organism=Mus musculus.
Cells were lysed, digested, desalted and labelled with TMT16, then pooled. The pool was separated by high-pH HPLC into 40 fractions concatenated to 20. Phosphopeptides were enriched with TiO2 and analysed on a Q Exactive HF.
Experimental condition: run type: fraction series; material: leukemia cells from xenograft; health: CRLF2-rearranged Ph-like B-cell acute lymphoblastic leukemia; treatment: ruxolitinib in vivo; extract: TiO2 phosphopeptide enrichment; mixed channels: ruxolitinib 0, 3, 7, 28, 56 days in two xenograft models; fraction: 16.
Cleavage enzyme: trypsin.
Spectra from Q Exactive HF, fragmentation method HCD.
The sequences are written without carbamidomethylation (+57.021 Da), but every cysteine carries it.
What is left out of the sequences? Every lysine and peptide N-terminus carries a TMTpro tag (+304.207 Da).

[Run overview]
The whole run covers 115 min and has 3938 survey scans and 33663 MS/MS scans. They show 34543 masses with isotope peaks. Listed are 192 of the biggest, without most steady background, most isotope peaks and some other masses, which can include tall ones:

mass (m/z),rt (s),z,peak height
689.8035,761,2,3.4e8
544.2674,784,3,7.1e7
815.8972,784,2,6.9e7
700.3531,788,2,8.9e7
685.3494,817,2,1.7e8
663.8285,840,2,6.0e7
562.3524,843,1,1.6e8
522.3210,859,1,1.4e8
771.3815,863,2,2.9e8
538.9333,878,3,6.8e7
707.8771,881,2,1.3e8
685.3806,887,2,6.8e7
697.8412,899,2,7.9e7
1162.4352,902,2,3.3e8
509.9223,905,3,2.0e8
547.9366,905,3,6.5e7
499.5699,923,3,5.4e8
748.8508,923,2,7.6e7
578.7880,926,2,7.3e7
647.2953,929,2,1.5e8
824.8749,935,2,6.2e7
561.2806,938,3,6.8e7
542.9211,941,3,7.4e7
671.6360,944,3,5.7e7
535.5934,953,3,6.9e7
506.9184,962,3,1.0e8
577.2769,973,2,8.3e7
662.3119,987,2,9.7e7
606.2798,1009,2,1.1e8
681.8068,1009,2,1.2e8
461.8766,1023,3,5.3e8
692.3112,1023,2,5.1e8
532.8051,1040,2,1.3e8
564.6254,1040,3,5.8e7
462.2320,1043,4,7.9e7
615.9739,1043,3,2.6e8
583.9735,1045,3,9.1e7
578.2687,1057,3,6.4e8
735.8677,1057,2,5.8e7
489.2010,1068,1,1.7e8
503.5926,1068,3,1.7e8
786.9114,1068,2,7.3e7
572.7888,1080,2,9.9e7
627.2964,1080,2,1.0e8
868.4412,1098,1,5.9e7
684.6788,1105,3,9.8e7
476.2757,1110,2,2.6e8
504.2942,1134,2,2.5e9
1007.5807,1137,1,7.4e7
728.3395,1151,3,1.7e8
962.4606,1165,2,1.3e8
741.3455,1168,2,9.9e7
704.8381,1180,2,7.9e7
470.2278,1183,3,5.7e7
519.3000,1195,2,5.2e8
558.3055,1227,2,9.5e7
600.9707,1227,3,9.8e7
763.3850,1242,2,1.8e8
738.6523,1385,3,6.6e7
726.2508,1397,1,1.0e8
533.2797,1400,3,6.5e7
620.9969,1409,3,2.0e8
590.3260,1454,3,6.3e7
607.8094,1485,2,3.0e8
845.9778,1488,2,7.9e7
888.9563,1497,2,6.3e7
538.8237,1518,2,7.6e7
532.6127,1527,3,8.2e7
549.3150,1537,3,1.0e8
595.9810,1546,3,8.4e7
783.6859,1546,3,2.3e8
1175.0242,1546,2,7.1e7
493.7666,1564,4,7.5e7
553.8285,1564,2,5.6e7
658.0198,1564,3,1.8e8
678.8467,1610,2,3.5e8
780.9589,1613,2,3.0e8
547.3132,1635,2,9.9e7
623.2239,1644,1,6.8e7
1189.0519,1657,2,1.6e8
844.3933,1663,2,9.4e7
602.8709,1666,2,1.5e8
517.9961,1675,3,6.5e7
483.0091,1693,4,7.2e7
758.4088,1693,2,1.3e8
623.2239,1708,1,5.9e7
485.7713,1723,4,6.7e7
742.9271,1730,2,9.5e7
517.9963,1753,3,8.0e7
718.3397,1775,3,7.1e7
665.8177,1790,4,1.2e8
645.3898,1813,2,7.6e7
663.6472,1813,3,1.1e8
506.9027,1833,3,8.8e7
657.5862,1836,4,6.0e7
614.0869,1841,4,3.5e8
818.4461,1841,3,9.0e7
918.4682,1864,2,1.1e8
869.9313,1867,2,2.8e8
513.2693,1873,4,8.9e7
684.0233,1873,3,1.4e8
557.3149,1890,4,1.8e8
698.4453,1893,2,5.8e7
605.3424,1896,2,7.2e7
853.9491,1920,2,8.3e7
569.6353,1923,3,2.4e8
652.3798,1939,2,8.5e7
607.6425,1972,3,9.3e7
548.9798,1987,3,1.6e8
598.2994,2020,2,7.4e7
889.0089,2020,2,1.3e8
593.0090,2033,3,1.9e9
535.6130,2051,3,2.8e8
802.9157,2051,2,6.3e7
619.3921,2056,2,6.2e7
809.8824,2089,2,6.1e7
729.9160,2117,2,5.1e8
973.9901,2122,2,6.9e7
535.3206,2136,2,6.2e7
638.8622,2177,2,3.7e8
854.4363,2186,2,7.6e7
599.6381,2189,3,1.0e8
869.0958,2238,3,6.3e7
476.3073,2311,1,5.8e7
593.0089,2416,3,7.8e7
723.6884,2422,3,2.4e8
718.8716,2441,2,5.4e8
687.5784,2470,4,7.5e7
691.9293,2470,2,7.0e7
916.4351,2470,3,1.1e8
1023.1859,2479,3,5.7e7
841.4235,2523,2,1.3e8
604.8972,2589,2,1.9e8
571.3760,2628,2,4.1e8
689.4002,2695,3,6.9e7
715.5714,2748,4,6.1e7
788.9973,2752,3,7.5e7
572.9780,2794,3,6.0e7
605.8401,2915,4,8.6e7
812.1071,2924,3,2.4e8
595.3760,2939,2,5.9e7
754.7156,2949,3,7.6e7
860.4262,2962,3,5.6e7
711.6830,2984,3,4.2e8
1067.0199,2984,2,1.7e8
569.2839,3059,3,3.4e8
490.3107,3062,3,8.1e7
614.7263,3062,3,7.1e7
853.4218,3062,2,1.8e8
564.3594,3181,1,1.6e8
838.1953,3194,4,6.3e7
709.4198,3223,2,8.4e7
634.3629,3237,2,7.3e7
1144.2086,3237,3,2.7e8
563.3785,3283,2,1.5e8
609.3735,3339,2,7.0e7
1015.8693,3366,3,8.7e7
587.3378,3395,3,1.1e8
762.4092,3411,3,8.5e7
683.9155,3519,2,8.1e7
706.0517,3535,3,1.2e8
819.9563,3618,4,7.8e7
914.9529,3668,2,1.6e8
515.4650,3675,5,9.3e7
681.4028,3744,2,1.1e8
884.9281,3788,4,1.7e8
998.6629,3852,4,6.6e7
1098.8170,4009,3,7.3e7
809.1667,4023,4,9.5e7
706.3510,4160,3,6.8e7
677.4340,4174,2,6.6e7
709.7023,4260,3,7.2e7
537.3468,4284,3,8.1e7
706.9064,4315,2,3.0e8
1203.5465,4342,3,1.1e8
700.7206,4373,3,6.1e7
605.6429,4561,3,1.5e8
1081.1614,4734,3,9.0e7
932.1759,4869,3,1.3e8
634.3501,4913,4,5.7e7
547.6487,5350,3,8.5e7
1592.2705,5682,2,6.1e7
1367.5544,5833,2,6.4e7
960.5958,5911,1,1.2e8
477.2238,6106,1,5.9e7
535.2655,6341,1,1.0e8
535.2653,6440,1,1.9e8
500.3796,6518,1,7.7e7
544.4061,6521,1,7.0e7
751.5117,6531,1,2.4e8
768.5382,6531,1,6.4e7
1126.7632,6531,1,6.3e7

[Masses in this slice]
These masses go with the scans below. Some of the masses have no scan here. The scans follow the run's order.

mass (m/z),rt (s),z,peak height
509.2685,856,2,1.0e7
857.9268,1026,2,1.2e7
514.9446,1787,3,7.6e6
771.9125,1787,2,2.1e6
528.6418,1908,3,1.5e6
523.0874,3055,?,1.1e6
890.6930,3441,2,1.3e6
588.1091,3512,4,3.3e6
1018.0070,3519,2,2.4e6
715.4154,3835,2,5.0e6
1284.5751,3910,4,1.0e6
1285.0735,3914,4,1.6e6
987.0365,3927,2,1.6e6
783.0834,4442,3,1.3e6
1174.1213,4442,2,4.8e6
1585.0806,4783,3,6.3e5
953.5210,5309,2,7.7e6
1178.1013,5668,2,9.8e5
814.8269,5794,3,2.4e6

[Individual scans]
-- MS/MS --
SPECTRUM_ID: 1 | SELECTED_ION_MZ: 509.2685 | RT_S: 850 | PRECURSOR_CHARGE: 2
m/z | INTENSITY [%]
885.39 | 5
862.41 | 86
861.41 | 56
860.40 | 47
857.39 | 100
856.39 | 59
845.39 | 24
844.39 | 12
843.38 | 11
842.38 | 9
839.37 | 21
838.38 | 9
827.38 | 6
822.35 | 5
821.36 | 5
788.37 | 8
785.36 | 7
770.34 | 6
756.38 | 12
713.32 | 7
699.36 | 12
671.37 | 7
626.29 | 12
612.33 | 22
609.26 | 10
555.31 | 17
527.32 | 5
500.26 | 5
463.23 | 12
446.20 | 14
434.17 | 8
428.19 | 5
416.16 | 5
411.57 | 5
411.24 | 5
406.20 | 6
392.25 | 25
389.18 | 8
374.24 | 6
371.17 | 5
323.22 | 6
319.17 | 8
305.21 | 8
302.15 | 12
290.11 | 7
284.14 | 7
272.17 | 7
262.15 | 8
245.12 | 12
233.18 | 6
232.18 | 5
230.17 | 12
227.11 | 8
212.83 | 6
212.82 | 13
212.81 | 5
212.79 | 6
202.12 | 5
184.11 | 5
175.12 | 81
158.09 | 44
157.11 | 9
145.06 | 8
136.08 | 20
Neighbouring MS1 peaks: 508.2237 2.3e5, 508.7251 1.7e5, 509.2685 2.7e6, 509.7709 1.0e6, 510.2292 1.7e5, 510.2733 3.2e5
Hits:
  SYGSGSR - 0.99
Assignments:
m/z 136.08: imm. Y
m/z 157.11: y1-H2O
m/z 158.09: y1-NH3
m/z 175.12: y1
m/z 245.12: y2-NH3
m/z 262.15: y2
m/z 302.15: y3-NH3
m/z 305.21: intact tag
m/z 319.17: y3
m/z 389.18: y4-NH3
m/z 392.25: b1
m/z 406.20: y4
m/z 446.20: y5-NH3
m/z 463.23: y5
m/z 500.26: parent-H2O 2+
m/z 527.32: a2
m/z 555.31: b2
m/z 609.26: y6-NH3
m/z 612.33: b3
m/z 626.29: y6
m/z 671.37: a4
m/z 699.36: b4
m/z 756.38: b5

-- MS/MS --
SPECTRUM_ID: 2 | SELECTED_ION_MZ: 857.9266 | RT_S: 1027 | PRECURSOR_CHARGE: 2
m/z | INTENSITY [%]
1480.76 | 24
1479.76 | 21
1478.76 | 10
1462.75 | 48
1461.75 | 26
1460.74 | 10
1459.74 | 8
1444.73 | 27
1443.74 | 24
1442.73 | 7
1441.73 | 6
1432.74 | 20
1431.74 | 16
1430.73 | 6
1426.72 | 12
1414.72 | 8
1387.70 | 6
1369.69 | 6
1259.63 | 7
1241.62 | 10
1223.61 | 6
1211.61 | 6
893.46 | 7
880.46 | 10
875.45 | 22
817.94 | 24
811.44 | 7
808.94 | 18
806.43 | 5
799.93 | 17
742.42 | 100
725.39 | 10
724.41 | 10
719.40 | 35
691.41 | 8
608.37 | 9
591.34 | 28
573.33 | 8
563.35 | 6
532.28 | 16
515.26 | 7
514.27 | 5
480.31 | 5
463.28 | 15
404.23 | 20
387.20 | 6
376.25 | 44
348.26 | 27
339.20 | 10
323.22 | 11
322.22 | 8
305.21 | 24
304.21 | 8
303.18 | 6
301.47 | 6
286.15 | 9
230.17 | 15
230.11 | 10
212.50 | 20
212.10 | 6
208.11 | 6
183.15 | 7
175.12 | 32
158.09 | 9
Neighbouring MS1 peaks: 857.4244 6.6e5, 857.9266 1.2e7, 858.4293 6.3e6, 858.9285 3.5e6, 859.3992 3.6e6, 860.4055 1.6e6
Hits:
  ASQQSS(ph)PIQTQR - 0.99
Assignments:
m/z 158.09: y1-NH3
m/z 175.12: y1
m/z 212.10: internal QT-H2O
m/z 230.11: internal QT
m/z 286.15: y2-NH3
m/z 303.18: y2
m/z 305.21: intact tag
m/z 339.20: internal PIQ
m/z 348.26: a1
m/z 376.25: b1
m/z 387.20: y3-NH3
m/z 404.23: y3
m/z 463.28: b2
m/z 514.27: y4-H2O
m/z 515.26: y4-NH3
m/z 532.28: y4
m/z 563.35: a3
m/z 573.33: b3-H2O
m/z 591.34: b3
m/z 691.41: a4
m/z 719.40: b4
m/z 724.41: y6-H2O
m/z 725.39: y6-NH3
m/z 742.42: y6
m/z 806.43: b5
m/z 808.94: parent-H3PO4 2+
m/z 811.44: y7-H3PO4
m/z 875.45: b6-H3PO4
m/z 1241.62: y11-H3PO4

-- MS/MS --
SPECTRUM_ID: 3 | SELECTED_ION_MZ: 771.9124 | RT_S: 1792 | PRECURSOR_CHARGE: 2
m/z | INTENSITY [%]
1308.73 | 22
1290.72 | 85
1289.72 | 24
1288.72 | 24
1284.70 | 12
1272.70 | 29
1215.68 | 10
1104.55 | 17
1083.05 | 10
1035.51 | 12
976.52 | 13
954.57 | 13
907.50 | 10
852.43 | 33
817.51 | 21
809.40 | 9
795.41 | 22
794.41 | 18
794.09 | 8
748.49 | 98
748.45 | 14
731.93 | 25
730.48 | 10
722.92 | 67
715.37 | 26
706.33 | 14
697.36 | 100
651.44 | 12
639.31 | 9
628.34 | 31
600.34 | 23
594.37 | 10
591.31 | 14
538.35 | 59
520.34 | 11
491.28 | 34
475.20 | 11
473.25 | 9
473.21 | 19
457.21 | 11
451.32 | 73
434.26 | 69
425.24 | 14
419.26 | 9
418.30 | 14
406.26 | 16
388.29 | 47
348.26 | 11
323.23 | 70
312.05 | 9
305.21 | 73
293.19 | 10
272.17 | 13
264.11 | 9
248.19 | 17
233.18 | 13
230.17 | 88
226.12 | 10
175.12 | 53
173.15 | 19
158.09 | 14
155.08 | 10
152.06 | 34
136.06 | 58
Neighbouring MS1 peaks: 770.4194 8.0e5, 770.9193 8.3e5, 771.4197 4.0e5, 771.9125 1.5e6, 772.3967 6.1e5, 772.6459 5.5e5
Hits:
  EGHS(ph)PLSK - 0.99
Assignments:
m/z 305.21: intact tag
m/z 406.26: a1
m/z 434.26: b1
m/z 451.32: y1
m/z 491.28: b2
m/z 520.34: y2-H2O
m/z 538.35: y2
m/z 600.34: a3
m/z 628.34: b3
m/z 651.44: y3
m/z 697.36: b4-H3PO4
m/z 722.92: parent-H3PO4 2+
m/z 730.48: y4-H2O
m/z 748.49: y4
m/z 794.41: b5-H3PO4
m/z 817.51: y5-H3PO4
m/z 907.50: b6-H3PO4
m/z 954.57: y6-H3PO4
m/z 1035.51: y6-NH3

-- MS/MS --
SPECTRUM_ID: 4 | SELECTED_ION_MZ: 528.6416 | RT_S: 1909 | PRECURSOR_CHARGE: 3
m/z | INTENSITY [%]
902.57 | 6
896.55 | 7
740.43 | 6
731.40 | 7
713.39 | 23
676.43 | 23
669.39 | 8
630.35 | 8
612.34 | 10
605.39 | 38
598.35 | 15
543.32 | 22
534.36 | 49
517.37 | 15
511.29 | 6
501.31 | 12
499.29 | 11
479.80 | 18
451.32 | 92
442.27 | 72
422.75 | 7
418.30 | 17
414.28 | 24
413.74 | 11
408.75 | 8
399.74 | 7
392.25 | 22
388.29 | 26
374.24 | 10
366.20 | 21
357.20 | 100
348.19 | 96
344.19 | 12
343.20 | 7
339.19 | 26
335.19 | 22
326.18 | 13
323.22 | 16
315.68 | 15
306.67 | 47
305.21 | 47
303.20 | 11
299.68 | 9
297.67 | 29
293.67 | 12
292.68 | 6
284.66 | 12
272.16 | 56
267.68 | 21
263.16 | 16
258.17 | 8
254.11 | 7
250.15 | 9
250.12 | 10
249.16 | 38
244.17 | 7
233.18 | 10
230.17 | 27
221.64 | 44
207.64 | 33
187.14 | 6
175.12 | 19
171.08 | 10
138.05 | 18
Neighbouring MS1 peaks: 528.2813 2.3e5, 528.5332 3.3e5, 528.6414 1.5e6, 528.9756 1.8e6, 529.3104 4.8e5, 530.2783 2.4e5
Hits:
  HTSTLAAM(ox)K - 0.99
Assignments:
m/z 221.64: b1 2+
m/z 263.16: b2-H2O 2+
m/z 267.68: y2-CH4SO 2+
m/z 272.16: b2 2+
m/z 299.68: y2 2+
m/z 305.21: intact tag
m/z 306.67: b3-H2O 2+
m/z 315.68: b3 2+
m/z 357.20: b4-H2O 2+
m/z 366.20: b4 2+
m/z 413.74: b5-H2O 2+
m/z 414.28: a1
m/z 422.75: b5 2+
m/z 442.27: b1
m/z 451.32: y1
m/z 534.36: y2-CH4SO
m/z 543.32: b2
m/z 598.35: y2
m/z 605.39: y3-CH4SO
m/z 612.34: b3-H2O
m/z 630.35: b3
m/z 669.39: y3
m/z 676.43: y4-CH4SO
m/z 713.39: b4-H2O
m/z 731.40: b4
m/z 740.43: y4

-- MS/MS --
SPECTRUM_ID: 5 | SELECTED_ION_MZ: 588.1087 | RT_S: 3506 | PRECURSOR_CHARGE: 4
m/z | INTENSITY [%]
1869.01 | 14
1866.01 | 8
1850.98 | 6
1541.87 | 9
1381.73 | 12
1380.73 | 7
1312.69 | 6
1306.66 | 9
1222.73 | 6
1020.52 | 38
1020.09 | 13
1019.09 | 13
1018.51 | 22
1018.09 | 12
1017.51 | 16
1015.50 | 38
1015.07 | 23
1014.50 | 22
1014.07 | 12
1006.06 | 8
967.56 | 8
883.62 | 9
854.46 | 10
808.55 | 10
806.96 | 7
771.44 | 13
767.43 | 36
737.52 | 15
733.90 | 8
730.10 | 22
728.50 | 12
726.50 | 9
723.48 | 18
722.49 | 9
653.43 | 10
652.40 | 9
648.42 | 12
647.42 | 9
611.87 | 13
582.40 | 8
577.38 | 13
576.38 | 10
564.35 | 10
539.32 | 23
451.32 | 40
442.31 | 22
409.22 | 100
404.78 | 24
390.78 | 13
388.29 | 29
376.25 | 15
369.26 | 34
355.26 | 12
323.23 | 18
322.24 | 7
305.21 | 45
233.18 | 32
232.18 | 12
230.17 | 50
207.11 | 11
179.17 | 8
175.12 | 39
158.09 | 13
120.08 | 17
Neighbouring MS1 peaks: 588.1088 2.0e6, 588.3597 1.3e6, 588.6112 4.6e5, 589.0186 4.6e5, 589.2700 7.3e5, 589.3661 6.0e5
Hits: no peptide assigned

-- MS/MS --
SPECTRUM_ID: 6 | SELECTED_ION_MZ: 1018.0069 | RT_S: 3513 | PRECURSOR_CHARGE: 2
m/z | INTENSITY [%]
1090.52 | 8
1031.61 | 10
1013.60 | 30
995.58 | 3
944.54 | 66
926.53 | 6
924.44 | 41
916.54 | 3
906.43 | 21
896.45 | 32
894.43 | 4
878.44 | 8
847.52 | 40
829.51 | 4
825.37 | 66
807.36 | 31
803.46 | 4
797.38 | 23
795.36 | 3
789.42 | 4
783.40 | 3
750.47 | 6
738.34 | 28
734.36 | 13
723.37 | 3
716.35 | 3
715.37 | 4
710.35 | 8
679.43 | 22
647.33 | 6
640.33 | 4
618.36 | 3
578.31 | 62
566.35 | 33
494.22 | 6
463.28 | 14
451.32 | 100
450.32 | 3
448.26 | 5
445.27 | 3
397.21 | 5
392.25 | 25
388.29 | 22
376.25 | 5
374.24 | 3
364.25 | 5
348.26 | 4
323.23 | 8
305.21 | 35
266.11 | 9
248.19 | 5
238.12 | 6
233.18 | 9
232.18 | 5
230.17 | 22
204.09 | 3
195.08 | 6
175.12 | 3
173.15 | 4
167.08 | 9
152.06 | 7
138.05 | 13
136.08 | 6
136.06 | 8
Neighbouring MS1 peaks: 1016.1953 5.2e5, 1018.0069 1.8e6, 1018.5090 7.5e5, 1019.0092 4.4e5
Hits:
  SADCSVPS(ph)PALDK - 0.99
Assignments:
m/z 305.21: intact tag
m/z 364.25: a1
m/z 392.25: b1
m/z 397.21: internal PALD
m/z 445.27: b2-H2O
m/z 451.32: y1
m/z 463.28: b2
m/z 566.35: y2
m/z 578.31: b3
m/z 640.33: y9-H2O 2+
m/z 679.43: y3
m/z 710.35: a4
m/z 738.34: b4
m/z 750.47: y4
m/z 797.38: a5
m/z 807.36: b5-H2O
m/z 825.37: b5
m/z 829.51: y5-H2O
m/z 847.52: y5
m/z 896.45: a6
m/z 906.43: b6-H2O
m/z 916.54: y6-H3PO4
m/z 924.44: b6
m/z 1013.60: y7-H3PO4
m/z 1090.52: b8-H3PO4

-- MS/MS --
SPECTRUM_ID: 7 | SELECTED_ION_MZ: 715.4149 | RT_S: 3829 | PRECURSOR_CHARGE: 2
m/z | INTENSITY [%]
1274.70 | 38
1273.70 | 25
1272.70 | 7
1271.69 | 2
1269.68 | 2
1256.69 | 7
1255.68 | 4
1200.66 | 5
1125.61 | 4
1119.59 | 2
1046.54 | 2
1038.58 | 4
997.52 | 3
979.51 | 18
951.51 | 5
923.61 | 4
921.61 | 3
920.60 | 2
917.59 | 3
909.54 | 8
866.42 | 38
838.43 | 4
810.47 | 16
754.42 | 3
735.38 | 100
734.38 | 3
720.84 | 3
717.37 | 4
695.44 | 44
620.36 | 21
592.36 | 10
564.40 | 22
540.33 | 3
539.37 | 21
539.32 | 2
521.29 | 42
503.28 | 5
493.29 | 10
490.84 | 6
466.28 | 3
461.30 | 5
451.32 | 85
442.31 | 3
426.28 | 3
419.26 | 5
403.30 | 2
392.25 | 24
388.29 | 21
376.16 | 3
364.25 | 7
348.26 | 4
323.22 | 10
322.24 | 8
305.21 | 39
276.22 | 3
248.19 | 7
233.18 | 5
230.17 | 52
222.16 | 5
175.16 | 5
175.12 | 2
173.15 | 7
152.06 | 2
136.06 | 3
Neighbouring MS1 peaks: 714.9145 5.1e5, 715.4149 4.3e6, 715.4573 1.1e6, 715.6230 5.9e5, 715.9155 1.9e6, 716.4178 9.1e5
Hits:
  SEVDMLK - 0.99
Assignments:
m/z 305.21: intact tag
m/z 364.25: a1
m/z 392.25: b1
m/z 451.32: y1
m/z 493.29: a2
m/z 503.28: b2-H2O
m/z 521.29: b2
m/z 564.40: y2
m/z 592.36: a3
m/z 620.36: b3
m/z 695.44: y3
m/z 717.37: b4-H2O
m/z 735.38: b4
m/z 810.47: y4
m/z 838.43: a5
m/z 866.42: b5
m/z 909.54: y5
m/z 951.51: a6
m/z 979.51: b6
m/z 1038.58: y6

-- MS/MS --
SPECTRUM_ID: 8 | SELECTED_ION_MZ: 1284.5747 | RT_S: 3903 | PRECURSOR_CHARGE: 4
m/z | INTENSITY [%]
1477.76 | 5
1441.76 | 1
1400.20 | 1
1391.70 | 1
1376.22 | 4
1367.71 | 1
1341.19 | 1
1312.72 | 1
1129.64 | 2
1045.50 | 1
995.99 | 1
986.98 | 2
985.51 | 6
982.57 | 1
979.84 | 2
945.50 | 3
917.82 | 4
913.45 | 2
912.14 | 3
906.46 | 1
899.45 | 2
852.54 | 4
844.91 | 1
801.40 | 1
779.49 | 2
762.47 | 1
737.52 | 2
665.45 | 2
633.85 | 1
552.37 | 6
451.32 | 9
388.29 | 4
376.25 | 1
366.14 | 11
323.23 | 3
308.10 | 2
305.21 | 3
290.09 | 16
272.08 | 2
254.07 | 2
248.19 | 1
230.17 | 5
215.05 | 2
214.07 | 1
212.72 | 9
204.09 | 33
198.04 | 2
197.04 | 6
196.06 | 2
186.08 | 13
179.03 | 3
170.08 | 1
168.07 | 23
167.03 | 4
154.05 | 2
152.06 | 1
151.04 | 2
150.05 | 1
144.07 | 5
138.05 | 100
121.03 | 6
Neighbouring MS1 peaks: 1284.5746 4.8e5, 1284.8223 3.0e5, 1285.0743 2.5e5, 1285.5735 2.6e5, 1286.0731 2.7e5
Hits:
  KDTCAQECSHFNLTK, glycosylated (about 2384 Da of glycan, composition uncertain) - 0.90
Assignments:
m/z 138.05: HexNAc fragment oxonium
m/z 144.07: HexNAc fragment oxonium
m/z 168.07: HexNAc-2H2O oxonium
m/z 186.08: HexNAc-H2O oxonium
m/z 204.09: HexNAc oxonium
m/z 305.21: intact tag
m/z 366.14: HexHexNAc oxonium
m/z 451.32: y1
m/z 552.37: y2
m/z 665.45: y3
m/z 737.52: b1
m/z 762.47: y4-NH3
m/z 779.49: y4
m/z 801.40: b8 2+
m/z 844.91: b9 2+
m/z 852.54: b2
m/z 913.45: b10 2+
m/z 917.82: Y0 3+
m/z 985.51: Y1 3+
m/z 986.98: b11 2+
m/z 1312.72: b6
m/z 1376.22: Y0 2+
m/z 1441.76: b7
m/z 1477.76: Y1 2+

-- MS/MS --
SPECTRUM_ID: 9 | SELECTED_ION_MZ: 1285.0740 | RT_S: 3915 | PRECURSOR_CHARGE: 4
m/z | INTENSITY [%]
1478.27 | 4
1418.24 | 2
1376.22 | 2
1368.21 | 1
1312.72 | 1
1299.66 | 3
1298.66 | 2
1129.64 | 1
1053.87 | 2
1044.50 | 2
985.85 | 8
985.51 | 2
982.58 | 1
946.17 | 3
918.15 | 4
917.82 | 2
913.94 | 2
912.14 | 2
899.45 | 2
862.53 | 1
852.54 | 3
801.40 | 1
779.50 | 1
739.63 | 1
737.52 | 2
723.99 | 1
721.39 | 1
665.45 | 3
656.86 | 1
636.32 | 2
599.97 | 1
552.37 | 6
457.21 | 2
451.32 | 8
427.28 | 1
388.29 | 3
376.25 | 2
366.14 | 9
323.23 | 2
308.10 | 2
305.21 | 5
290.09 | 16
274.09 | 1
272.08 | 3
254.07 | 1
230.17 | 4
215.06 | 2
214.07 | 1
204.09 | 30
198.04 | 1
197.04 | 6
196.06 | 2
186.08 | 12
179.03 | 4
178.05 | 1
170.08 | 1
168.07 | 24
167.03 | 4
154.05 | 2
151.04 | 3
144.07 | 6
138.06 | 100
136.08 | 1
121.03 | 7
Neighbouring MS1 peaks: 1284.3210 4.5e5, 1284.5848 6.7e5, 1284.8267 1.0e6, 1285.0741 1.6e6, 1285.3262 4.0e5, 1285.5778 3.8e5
Hits:
  KDTCAQECSHFNLTK carrying about 2385 Da of N-glycan of unsettled composition, taking the precursor as the M+1 isotope peak - 0.90
Assignments:
m/z 138.06: HexNAc fragment oxonium
m/z 144.07: HexNAc fragment oxonium
m/z 168.07: HexNAc-2H2O oxonium
m/z 186.08: HexNAc-H2O oxonium
m/z 204.09: HexNAc oxonium
m/z 305.21: intact tag
m/z 366.14: HexHexNAc oxonium
m/z 451.32: y1
m/z 552.37: y2
m/z 656.86: b6 2+
m/z 665.45: y3
m/z 721.39: b7 2+
m/z 737.52: b1
m/z 779.50: y4
m/z 801.40: b8 2+
m/z 852.54: b2
m/z 917.82: Y0 3+
m/z 918.15: Y0 3+ M+1
m/z 985.51: Y1 3+
m/z 985.85: Y1 3+ M+1
m/z 1312.72: b6
m/z 1376.22: Y0 2+

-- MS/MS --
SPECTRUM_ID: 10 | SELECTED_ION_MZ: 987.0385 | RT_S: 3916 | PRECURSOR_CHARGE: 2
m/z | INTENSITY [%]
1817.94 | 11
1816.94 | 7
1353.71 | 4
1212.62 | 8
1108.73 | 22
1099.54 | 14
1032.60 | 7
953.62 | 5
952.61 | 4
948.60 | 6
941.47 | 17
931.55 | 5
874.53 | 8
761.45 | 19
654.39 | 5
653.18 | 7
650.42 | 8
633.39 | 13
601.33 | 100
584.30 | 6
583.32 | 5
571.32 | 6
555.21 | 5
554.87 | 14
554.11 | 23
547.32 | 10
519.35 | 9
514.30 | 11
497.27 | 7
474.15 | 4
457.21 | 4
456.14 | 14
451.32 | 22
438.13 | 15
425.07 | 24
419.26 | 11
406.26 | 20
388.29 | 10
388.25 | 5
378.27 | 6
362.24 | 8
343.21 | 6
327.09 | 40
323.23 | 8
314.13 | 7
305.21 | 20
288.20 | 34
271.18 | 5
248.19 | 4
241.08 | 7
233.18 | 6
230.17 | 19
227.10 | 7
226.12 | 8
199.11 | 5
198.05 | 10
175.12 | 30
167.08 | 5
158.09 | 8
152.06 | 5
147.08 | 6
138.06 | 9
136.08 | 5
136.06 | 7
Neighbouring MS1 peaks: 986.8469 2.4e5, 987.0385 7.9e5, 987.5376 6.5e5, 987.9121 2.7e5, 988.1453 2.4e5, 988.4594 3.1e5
Hits:
  TLNQLGTPQDSPELR - 0.99
Assignments:
m/z 158.09: y1-NH3
m/z 175.12: y1
m/z 199.11: internal TP
m/z 226.12: internal PQ
m/z 227.10: internal PE
m/z 271.18: y2-NH3
m/z 288.20: y2
m/z 305.21: intact tag
m/z 314.13: internal SPE
m/z 378.27: a1
m/z 406.26: b1
m/z 497.27: y4-NH3
m/z 514.30: y4
m/z 519.35: b2
m/z 583.32: y5-H2O
m/z 584.30: y5-NH3
m/z 601.33: y5
m/z 633.39: b3
m/z 761.45: b4
m/z 874.53: b5
m/z 931.55: b6
m/z 941.47: y8
m/z 1032.60: b7
m/z 1099.54: y10
m/z 1212.62: y11

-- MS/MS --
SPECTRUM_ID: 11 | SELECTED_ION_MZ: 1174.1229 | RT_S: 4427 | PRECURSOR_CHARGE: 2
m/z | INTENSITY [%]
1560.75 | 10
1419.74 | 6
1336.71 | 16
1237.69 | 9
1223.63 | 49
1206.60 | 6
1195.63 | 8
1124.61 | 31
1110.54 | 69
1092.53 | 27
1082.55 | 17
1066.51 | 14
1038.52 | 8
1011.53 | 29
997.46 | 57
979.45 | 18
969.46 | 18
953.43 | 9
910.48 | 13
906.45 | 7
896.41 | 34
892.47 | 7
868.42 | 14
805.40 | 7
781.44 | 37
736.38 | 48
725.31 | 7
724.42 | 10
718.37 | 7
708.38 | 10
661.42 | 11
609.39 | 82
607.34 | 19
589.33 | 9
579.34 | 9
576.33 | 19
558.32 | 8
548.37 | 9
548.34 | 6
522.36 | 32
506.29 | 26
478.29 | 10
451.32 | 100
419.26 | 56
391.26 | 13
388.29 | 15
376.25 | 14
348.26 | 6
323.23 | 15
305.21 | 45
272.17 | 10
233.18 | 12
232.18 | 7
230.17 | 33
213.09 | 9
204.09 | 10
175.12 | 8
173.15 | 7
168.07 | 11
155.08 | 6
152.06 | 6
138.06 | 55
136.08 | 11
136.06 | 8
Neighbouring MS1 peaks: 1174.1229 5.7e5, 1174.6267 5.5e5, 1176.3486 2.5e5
Hits:
  NSTECTLILTEGDSAK - 0.99
Assignments:
m/z 305.21: intact tag
m/z 391.26: a1
m/z 419.26: b1
m/z 451.32: y1
m/z 478.29: a2
m/z 506.29: b2
m/z 522.36: y2
m/z 579.34: a3
m/z 589.33: b3-H2O
m/z 607.34: b3
m/z 609.39: y3
m/z 708.38: a4
m/z 718.37: b4-H2O
m/z 724.42: y4
m/z 736.38: b4
m/z 781.44: y5
m/z 868.42: a5
m/z 892.47: y6-H2O
m/z 896.41: b5
m/z 910.48: y6
m/z 969.46: a6
m/z 979.45: b6-H2O
m/z 997.46: b6
m/z 1011.53: y7
m/z 1082.55: a7
m/z 1092.53: b7-H2O
m/z 1110.54: b7
m/z 1124.61: y8
m/z 1195.63: a8
m/z 1206.60: b8-NH3
m/z 1223.63: b8
m/z 1237.69: y9
m/z 1336.71: b9
m/z 1419.74: b10-H2O

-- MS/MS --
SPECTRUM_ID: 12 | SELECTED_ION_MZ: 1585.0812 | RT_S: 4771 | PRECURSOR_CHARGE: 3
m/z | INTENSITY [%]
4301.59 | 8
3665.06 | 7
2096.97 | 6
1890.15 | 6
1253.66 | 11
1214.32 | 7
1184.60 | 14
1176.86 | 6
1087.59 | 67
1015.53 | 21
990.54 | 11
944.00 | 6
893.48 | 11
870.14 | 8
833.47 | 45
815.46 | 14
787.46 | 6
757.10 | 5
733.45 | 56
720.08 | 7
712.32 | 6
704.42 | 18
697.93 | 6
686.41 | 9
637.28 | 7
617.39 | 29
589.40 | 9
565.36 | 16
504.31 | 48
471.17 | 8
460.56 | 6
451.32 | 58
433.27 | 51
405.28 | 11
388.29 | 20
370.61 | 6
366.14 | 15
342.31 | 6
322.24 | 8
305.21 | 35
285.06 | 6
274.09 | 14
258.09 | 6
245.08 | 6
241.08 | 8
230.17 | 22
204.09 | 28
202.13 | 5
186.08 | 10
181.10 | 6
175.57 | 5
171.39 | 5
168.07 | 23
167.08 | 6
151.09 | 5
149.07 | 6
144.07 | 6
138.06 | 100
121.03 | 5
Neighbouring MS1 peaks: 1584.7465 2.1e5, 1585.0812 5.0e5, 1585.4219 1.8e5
Hits:
  QAISEPDEEQLEDEELQPCQNKT(ph)PS(ph)PPCPANK via the M+2 peak - 0.85
  other - 0.15
Assignments:
m/z 245.08: internal DE
m/z 258.09: internal PC
m/z 305.21: intact tag
m/z 405.28: a1
m/z 433.27: b1
m/z 451.32: y1
m/z 471.17: internal EPDE
m/z 504.31: b2
m/z 565.36: y2
m/z 589.40: a3
m/z 617.39: b3
m/z 637.28: internal PPCPAN
m/z 686.41: b4-H2O
m/z 704.42: b4
m/z 712.32: internal PDEEQL
m/z 733.45: y4
m/z 815.46: b5-H2O
m/z 833.47: b5
m/z 893.48: y5
m/z 990.54: y6
m/z 1087.59: y7
m/z 1253.66: y9-H3PO4

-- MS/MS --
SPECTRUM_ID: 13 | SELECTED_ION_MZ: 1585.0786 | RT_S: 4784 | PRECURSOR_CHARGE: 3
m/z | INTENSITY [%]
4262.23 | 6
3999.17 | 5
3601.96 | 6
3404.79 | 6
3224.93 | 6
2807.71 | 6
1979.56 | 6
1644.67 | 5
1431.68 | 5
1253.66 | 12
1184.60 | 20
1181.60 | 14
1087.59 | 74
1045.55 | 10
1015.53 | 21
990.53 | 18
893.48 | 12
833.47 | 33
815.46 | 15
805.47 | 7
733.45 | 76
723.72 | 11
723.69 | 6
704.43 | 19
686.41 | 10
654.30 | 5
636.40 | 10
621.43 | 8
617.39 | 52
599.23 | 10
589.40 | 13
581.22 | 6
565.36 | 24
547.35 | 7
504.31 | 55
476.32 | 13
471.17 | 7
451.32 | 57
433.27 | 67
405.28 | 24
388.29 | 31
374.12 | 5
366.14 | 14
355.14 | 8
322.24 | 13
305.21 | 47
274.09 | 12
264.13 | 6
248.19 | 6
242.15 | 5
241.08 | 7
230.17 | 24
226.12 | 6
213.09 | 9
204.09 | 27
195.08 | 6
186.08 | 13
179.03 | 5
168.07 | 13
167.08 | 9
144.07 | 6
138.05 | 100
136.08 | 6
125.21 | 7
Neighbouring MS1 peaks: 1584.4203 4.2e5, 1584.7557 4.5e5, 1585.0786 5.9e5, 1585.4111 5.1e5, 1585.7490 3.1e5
Hits:
  QAISEPDEEQLEDEELQPCQNKT(ph)PS(ph)PPCPANK via the M+2 peak - 0.85
  other - 0.15
Assignments:
m/z 213.09: internal PD
m/z 226.12: internal QP
m/z 242.15: internal QL
m/z 305.21: intact tag
m/z 355.14: internal PPC
m/z 374.12: internal DEE
m/z 405.28: a1
m/z 433.27: b1
m/z 451.32: y1
m/z 471.17: internal EPDE
m/z 476.32: a2
m/z 504.31: b2
m/z 547.35: y2-H2O
m/z 565.36: y2
m/z 589.40: a3
m/z 599.23: internal PDEEQ
m/z 617.39: b3
m/z 636.40: y3
m/z 686.41: b4-H2O
m/z 704.43: b4
m/z 733.45: y4
m/z 805.47: a5
m/z 815.46: b5-H2O
m/z 833.47: b5
m/z 893.48: y5
m/z 990.53: y6
m/z 1045.55: b7
m/z 1087.59: y7
m/z 1253.66: y9-H3PO4
m/z 1431.68: b10

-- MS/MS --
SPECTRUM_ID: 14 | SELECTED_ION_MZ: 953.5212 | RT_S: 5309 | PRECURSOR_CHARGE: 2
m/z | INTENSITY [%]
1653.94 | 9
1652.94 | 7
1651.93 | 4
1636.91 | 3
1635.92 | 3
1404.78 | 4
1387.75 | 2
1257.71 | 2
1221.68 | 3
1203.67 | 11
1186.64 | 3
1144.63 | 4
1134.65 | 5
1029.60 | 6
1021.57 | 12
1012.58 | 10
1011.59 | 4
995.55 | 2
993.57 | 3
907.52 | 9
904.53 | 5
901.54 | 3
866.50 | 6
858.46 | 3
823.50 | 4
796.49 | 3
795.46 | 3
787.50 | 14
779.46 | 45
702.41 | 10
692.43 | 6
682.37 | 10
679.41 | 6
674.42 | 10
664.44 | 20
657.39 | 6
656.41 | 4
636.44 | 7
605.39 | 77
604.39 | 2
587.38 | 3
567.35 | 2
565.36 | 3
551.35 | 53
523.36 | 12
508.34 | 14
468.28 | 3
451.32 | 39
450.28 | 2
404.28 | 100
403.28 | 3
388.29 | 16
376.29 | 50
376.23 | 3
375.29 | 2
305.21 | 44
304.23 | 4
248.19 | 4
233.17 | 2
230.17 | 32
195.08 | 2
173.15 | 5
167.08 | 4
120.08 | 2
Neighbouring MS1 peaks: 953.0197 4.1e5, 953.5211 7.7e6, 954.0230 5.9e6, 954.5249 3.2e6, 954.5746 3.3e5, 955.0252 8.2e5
Hits:
  VFIDQNLS(ph)PGK - 0.99
Assignments:
m/z 120.08: imm. F
m/z 305.21: intact tag
m/z 376.29: a1
m/z 404.28: b1
m/z 451.32: y1
m/z 508.34: y2
m/z 523.36: a2
m/z 551.35: b2
m/z 587.38: y3-H2O
m/z 605.39: y3
m/z 636.44: a3
m/z 664.44: b3
m/z 674.42: y4-H3PO4
m/z 779.46: b4
m/z 787.50: y5-H3PO4
m/z 901.54: y6-H3PO4
m/z 904.53: parent-H3PO4 2+
m/z 907.52: b5
m/z 993.57: a6
m/z 1021.57: b6
m/z 1029.60: y7-H3PO4
m/z 1134.65: b7
m/z 1144.63: y8-H3PO4
m/z 1203.67: b8-H3PO4
m/z 1257.71: y9-H3PO4
m/z 1404.78: y10-H3PO4

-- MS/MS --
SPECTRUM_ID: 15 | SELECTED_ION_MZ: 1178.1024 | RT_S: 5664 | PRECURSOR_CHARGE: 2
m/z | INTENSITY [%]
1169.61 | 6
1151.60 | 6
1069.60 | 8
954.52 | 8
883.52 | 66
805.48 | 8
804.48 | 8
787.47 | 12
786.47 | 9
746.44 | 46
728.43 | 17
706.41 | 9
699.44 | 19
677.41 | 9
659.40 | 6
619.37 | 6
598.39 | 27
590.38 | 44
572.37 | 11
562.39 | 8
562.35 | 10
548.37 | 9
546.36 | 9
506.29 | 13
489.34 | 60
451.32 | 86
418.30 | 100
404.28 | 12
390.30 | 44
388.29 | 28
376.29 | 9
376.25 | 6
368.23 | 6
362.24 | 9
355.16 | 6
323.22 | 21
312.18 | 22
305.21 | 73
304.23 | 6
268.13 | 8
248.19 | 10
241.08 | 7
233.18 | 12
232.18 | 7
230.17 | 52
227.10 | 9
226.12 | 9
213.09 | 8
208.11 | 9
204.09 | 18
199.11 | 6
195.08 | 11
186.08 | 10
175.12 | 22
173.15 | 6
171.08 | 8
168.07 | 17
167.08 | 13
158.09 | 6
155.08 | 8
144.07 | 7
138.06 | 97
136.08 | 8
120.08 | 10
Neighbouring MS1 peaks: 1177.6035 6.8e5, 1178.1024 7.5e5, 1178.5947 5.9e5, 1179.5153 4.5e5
Hits:
  LATSS(ph)PEQSWPSTFK via the M+1 peak - 0.95
Assignments:
m/z 120.08: imm. F
m/z 199.11: internal PE-CO
m/z 227.10: internal PE
m/z 305.21: intact tag
m/z 355.16: internal PEQ
m/z 390.30: a1
m/z 418.30: b1
m/z 451.32: y1
m/z 489.34: b2
m/z 562.39: a3
m/z 572.37: b3-H2O
m/z 590.38: b3
m/z 598.39: y2
m/z 659.40: b4-H2O
m/z 677.41: b4
m/z 699.44: y3
m/z 746.44: b5-H3PO4
m/z 786.47: y4
m/z 787.47: y4 M+1
m/z 883.52: y5
m/z 1069.60: y6

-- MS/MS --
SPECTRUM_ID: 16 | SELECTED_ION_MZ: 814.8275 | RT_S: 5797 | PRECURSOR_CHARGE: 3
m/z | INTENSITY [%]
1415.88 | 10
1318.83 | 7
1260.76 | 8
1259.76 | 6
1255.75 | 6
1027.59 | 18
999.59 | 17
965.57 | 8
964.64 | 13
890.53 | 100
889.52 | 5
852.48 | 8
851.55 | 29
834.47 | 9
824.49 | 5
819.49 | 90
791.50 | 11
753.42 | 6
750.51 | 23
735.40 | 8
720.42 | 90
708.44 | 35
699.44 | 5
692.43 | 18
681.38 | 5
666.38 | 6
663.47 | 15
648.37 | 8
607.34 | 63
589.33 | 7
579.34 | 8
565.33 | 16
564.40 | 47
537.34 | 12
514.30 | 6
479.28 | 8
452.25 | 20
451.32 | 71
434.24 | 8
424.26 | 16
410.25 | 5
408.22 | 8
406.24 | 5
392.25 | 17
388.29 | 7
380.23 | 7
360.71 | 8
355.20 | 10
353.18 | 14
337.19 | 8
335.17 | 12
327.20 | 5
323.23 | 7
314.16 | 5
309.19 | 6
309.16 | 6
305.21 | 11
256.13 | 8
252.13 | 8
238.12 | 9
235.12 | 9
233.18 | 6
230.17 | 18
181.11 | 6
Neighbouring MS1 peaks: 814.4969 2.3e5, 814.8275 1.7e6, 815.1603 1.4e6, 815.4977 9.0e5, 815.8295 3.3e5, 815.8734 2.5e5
Hits:
  SSQLVAHPPGTVITSVIK - 0.99
Assignments:
m/z 235.12: internal HP
m/z 238.12: internal PGT-H2O
m/z 252.13: internal PPG
m/z 256.13: internal PGT
m/z 305.21: intact tag
m/z 353.18: internal PPGT
m/z 355.20: internal PGTV
m/z 392.25: b1
m/z 451.32: y1
m/z 452.25: internal PPGTV
m/z 479.28: b2
m/z 514.30: b7 2+
m/z 564.40: y2
m/z 565.33: internal PPGTVI
m/z 579.34: a3
m/z 589.33: b3-H2O
m/z 607.34: b3
m/z 663.47: y3
m/z 681.38: b11-H2O 2+
m/z 692.43: a4
m/z 699.44: y11-H2O 2+
m/z 708.44: y11 2+
m/z 720.42: b4
m/z 750.51: y4
m/z 791.50: a5
m/z 819.49: b5
m/z 851.55: y5
m/z 890.53: b6
m/z 964.64: y6
m/z 999.59: a7
m/z 1027.59: b7
m/z 1318.83: y10
m/z 1415.88: y11

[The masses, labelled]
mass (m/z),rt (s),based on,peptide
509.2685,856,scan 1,SYGSGSR
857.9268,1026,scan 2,ASQQSS(ph)PIQTQR
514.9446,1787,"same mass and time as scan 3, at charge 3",EGHS(ph)PLSK
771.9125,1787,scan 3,EGHS(ph)PLSK
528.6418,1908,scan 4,HTSTLAAM(ox)K
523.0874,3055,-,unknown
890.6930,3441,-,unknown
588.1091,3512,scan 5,unknown
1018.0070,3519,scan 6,SADCSVPS(ph)PALDK
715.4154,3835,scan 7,SEVDMLK
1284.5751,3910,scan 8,"KDTCAQECSHFNLTK, glycosylated (about 2384 Da of glycan, composition uncertain)"
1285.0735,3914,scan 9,"KDTCAQECSHFNLTK plus an N-glycan near 2385 Da; its composition is open, taking the precursor as the M+1 isotope peak"
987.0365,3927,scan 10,TLNQLGTPQDSPELR
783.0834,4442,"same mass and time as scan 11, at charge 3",NSTECTLILTEGDSAK
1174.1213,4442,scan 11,NSTECTLILTEGDSAK
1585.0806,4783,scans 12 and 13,QAISEPDEEQLEDEELQPCQNKT(ph)PS(ph)PPCPANK via the M+2 peak
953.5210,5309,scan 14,VFIDQNLS(ph)PGK
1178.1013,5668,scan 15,LATSS(ph)PEQSWPSTFK via the M+1 peak
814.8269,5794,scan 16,SSQLVAHPPGTVITSVIK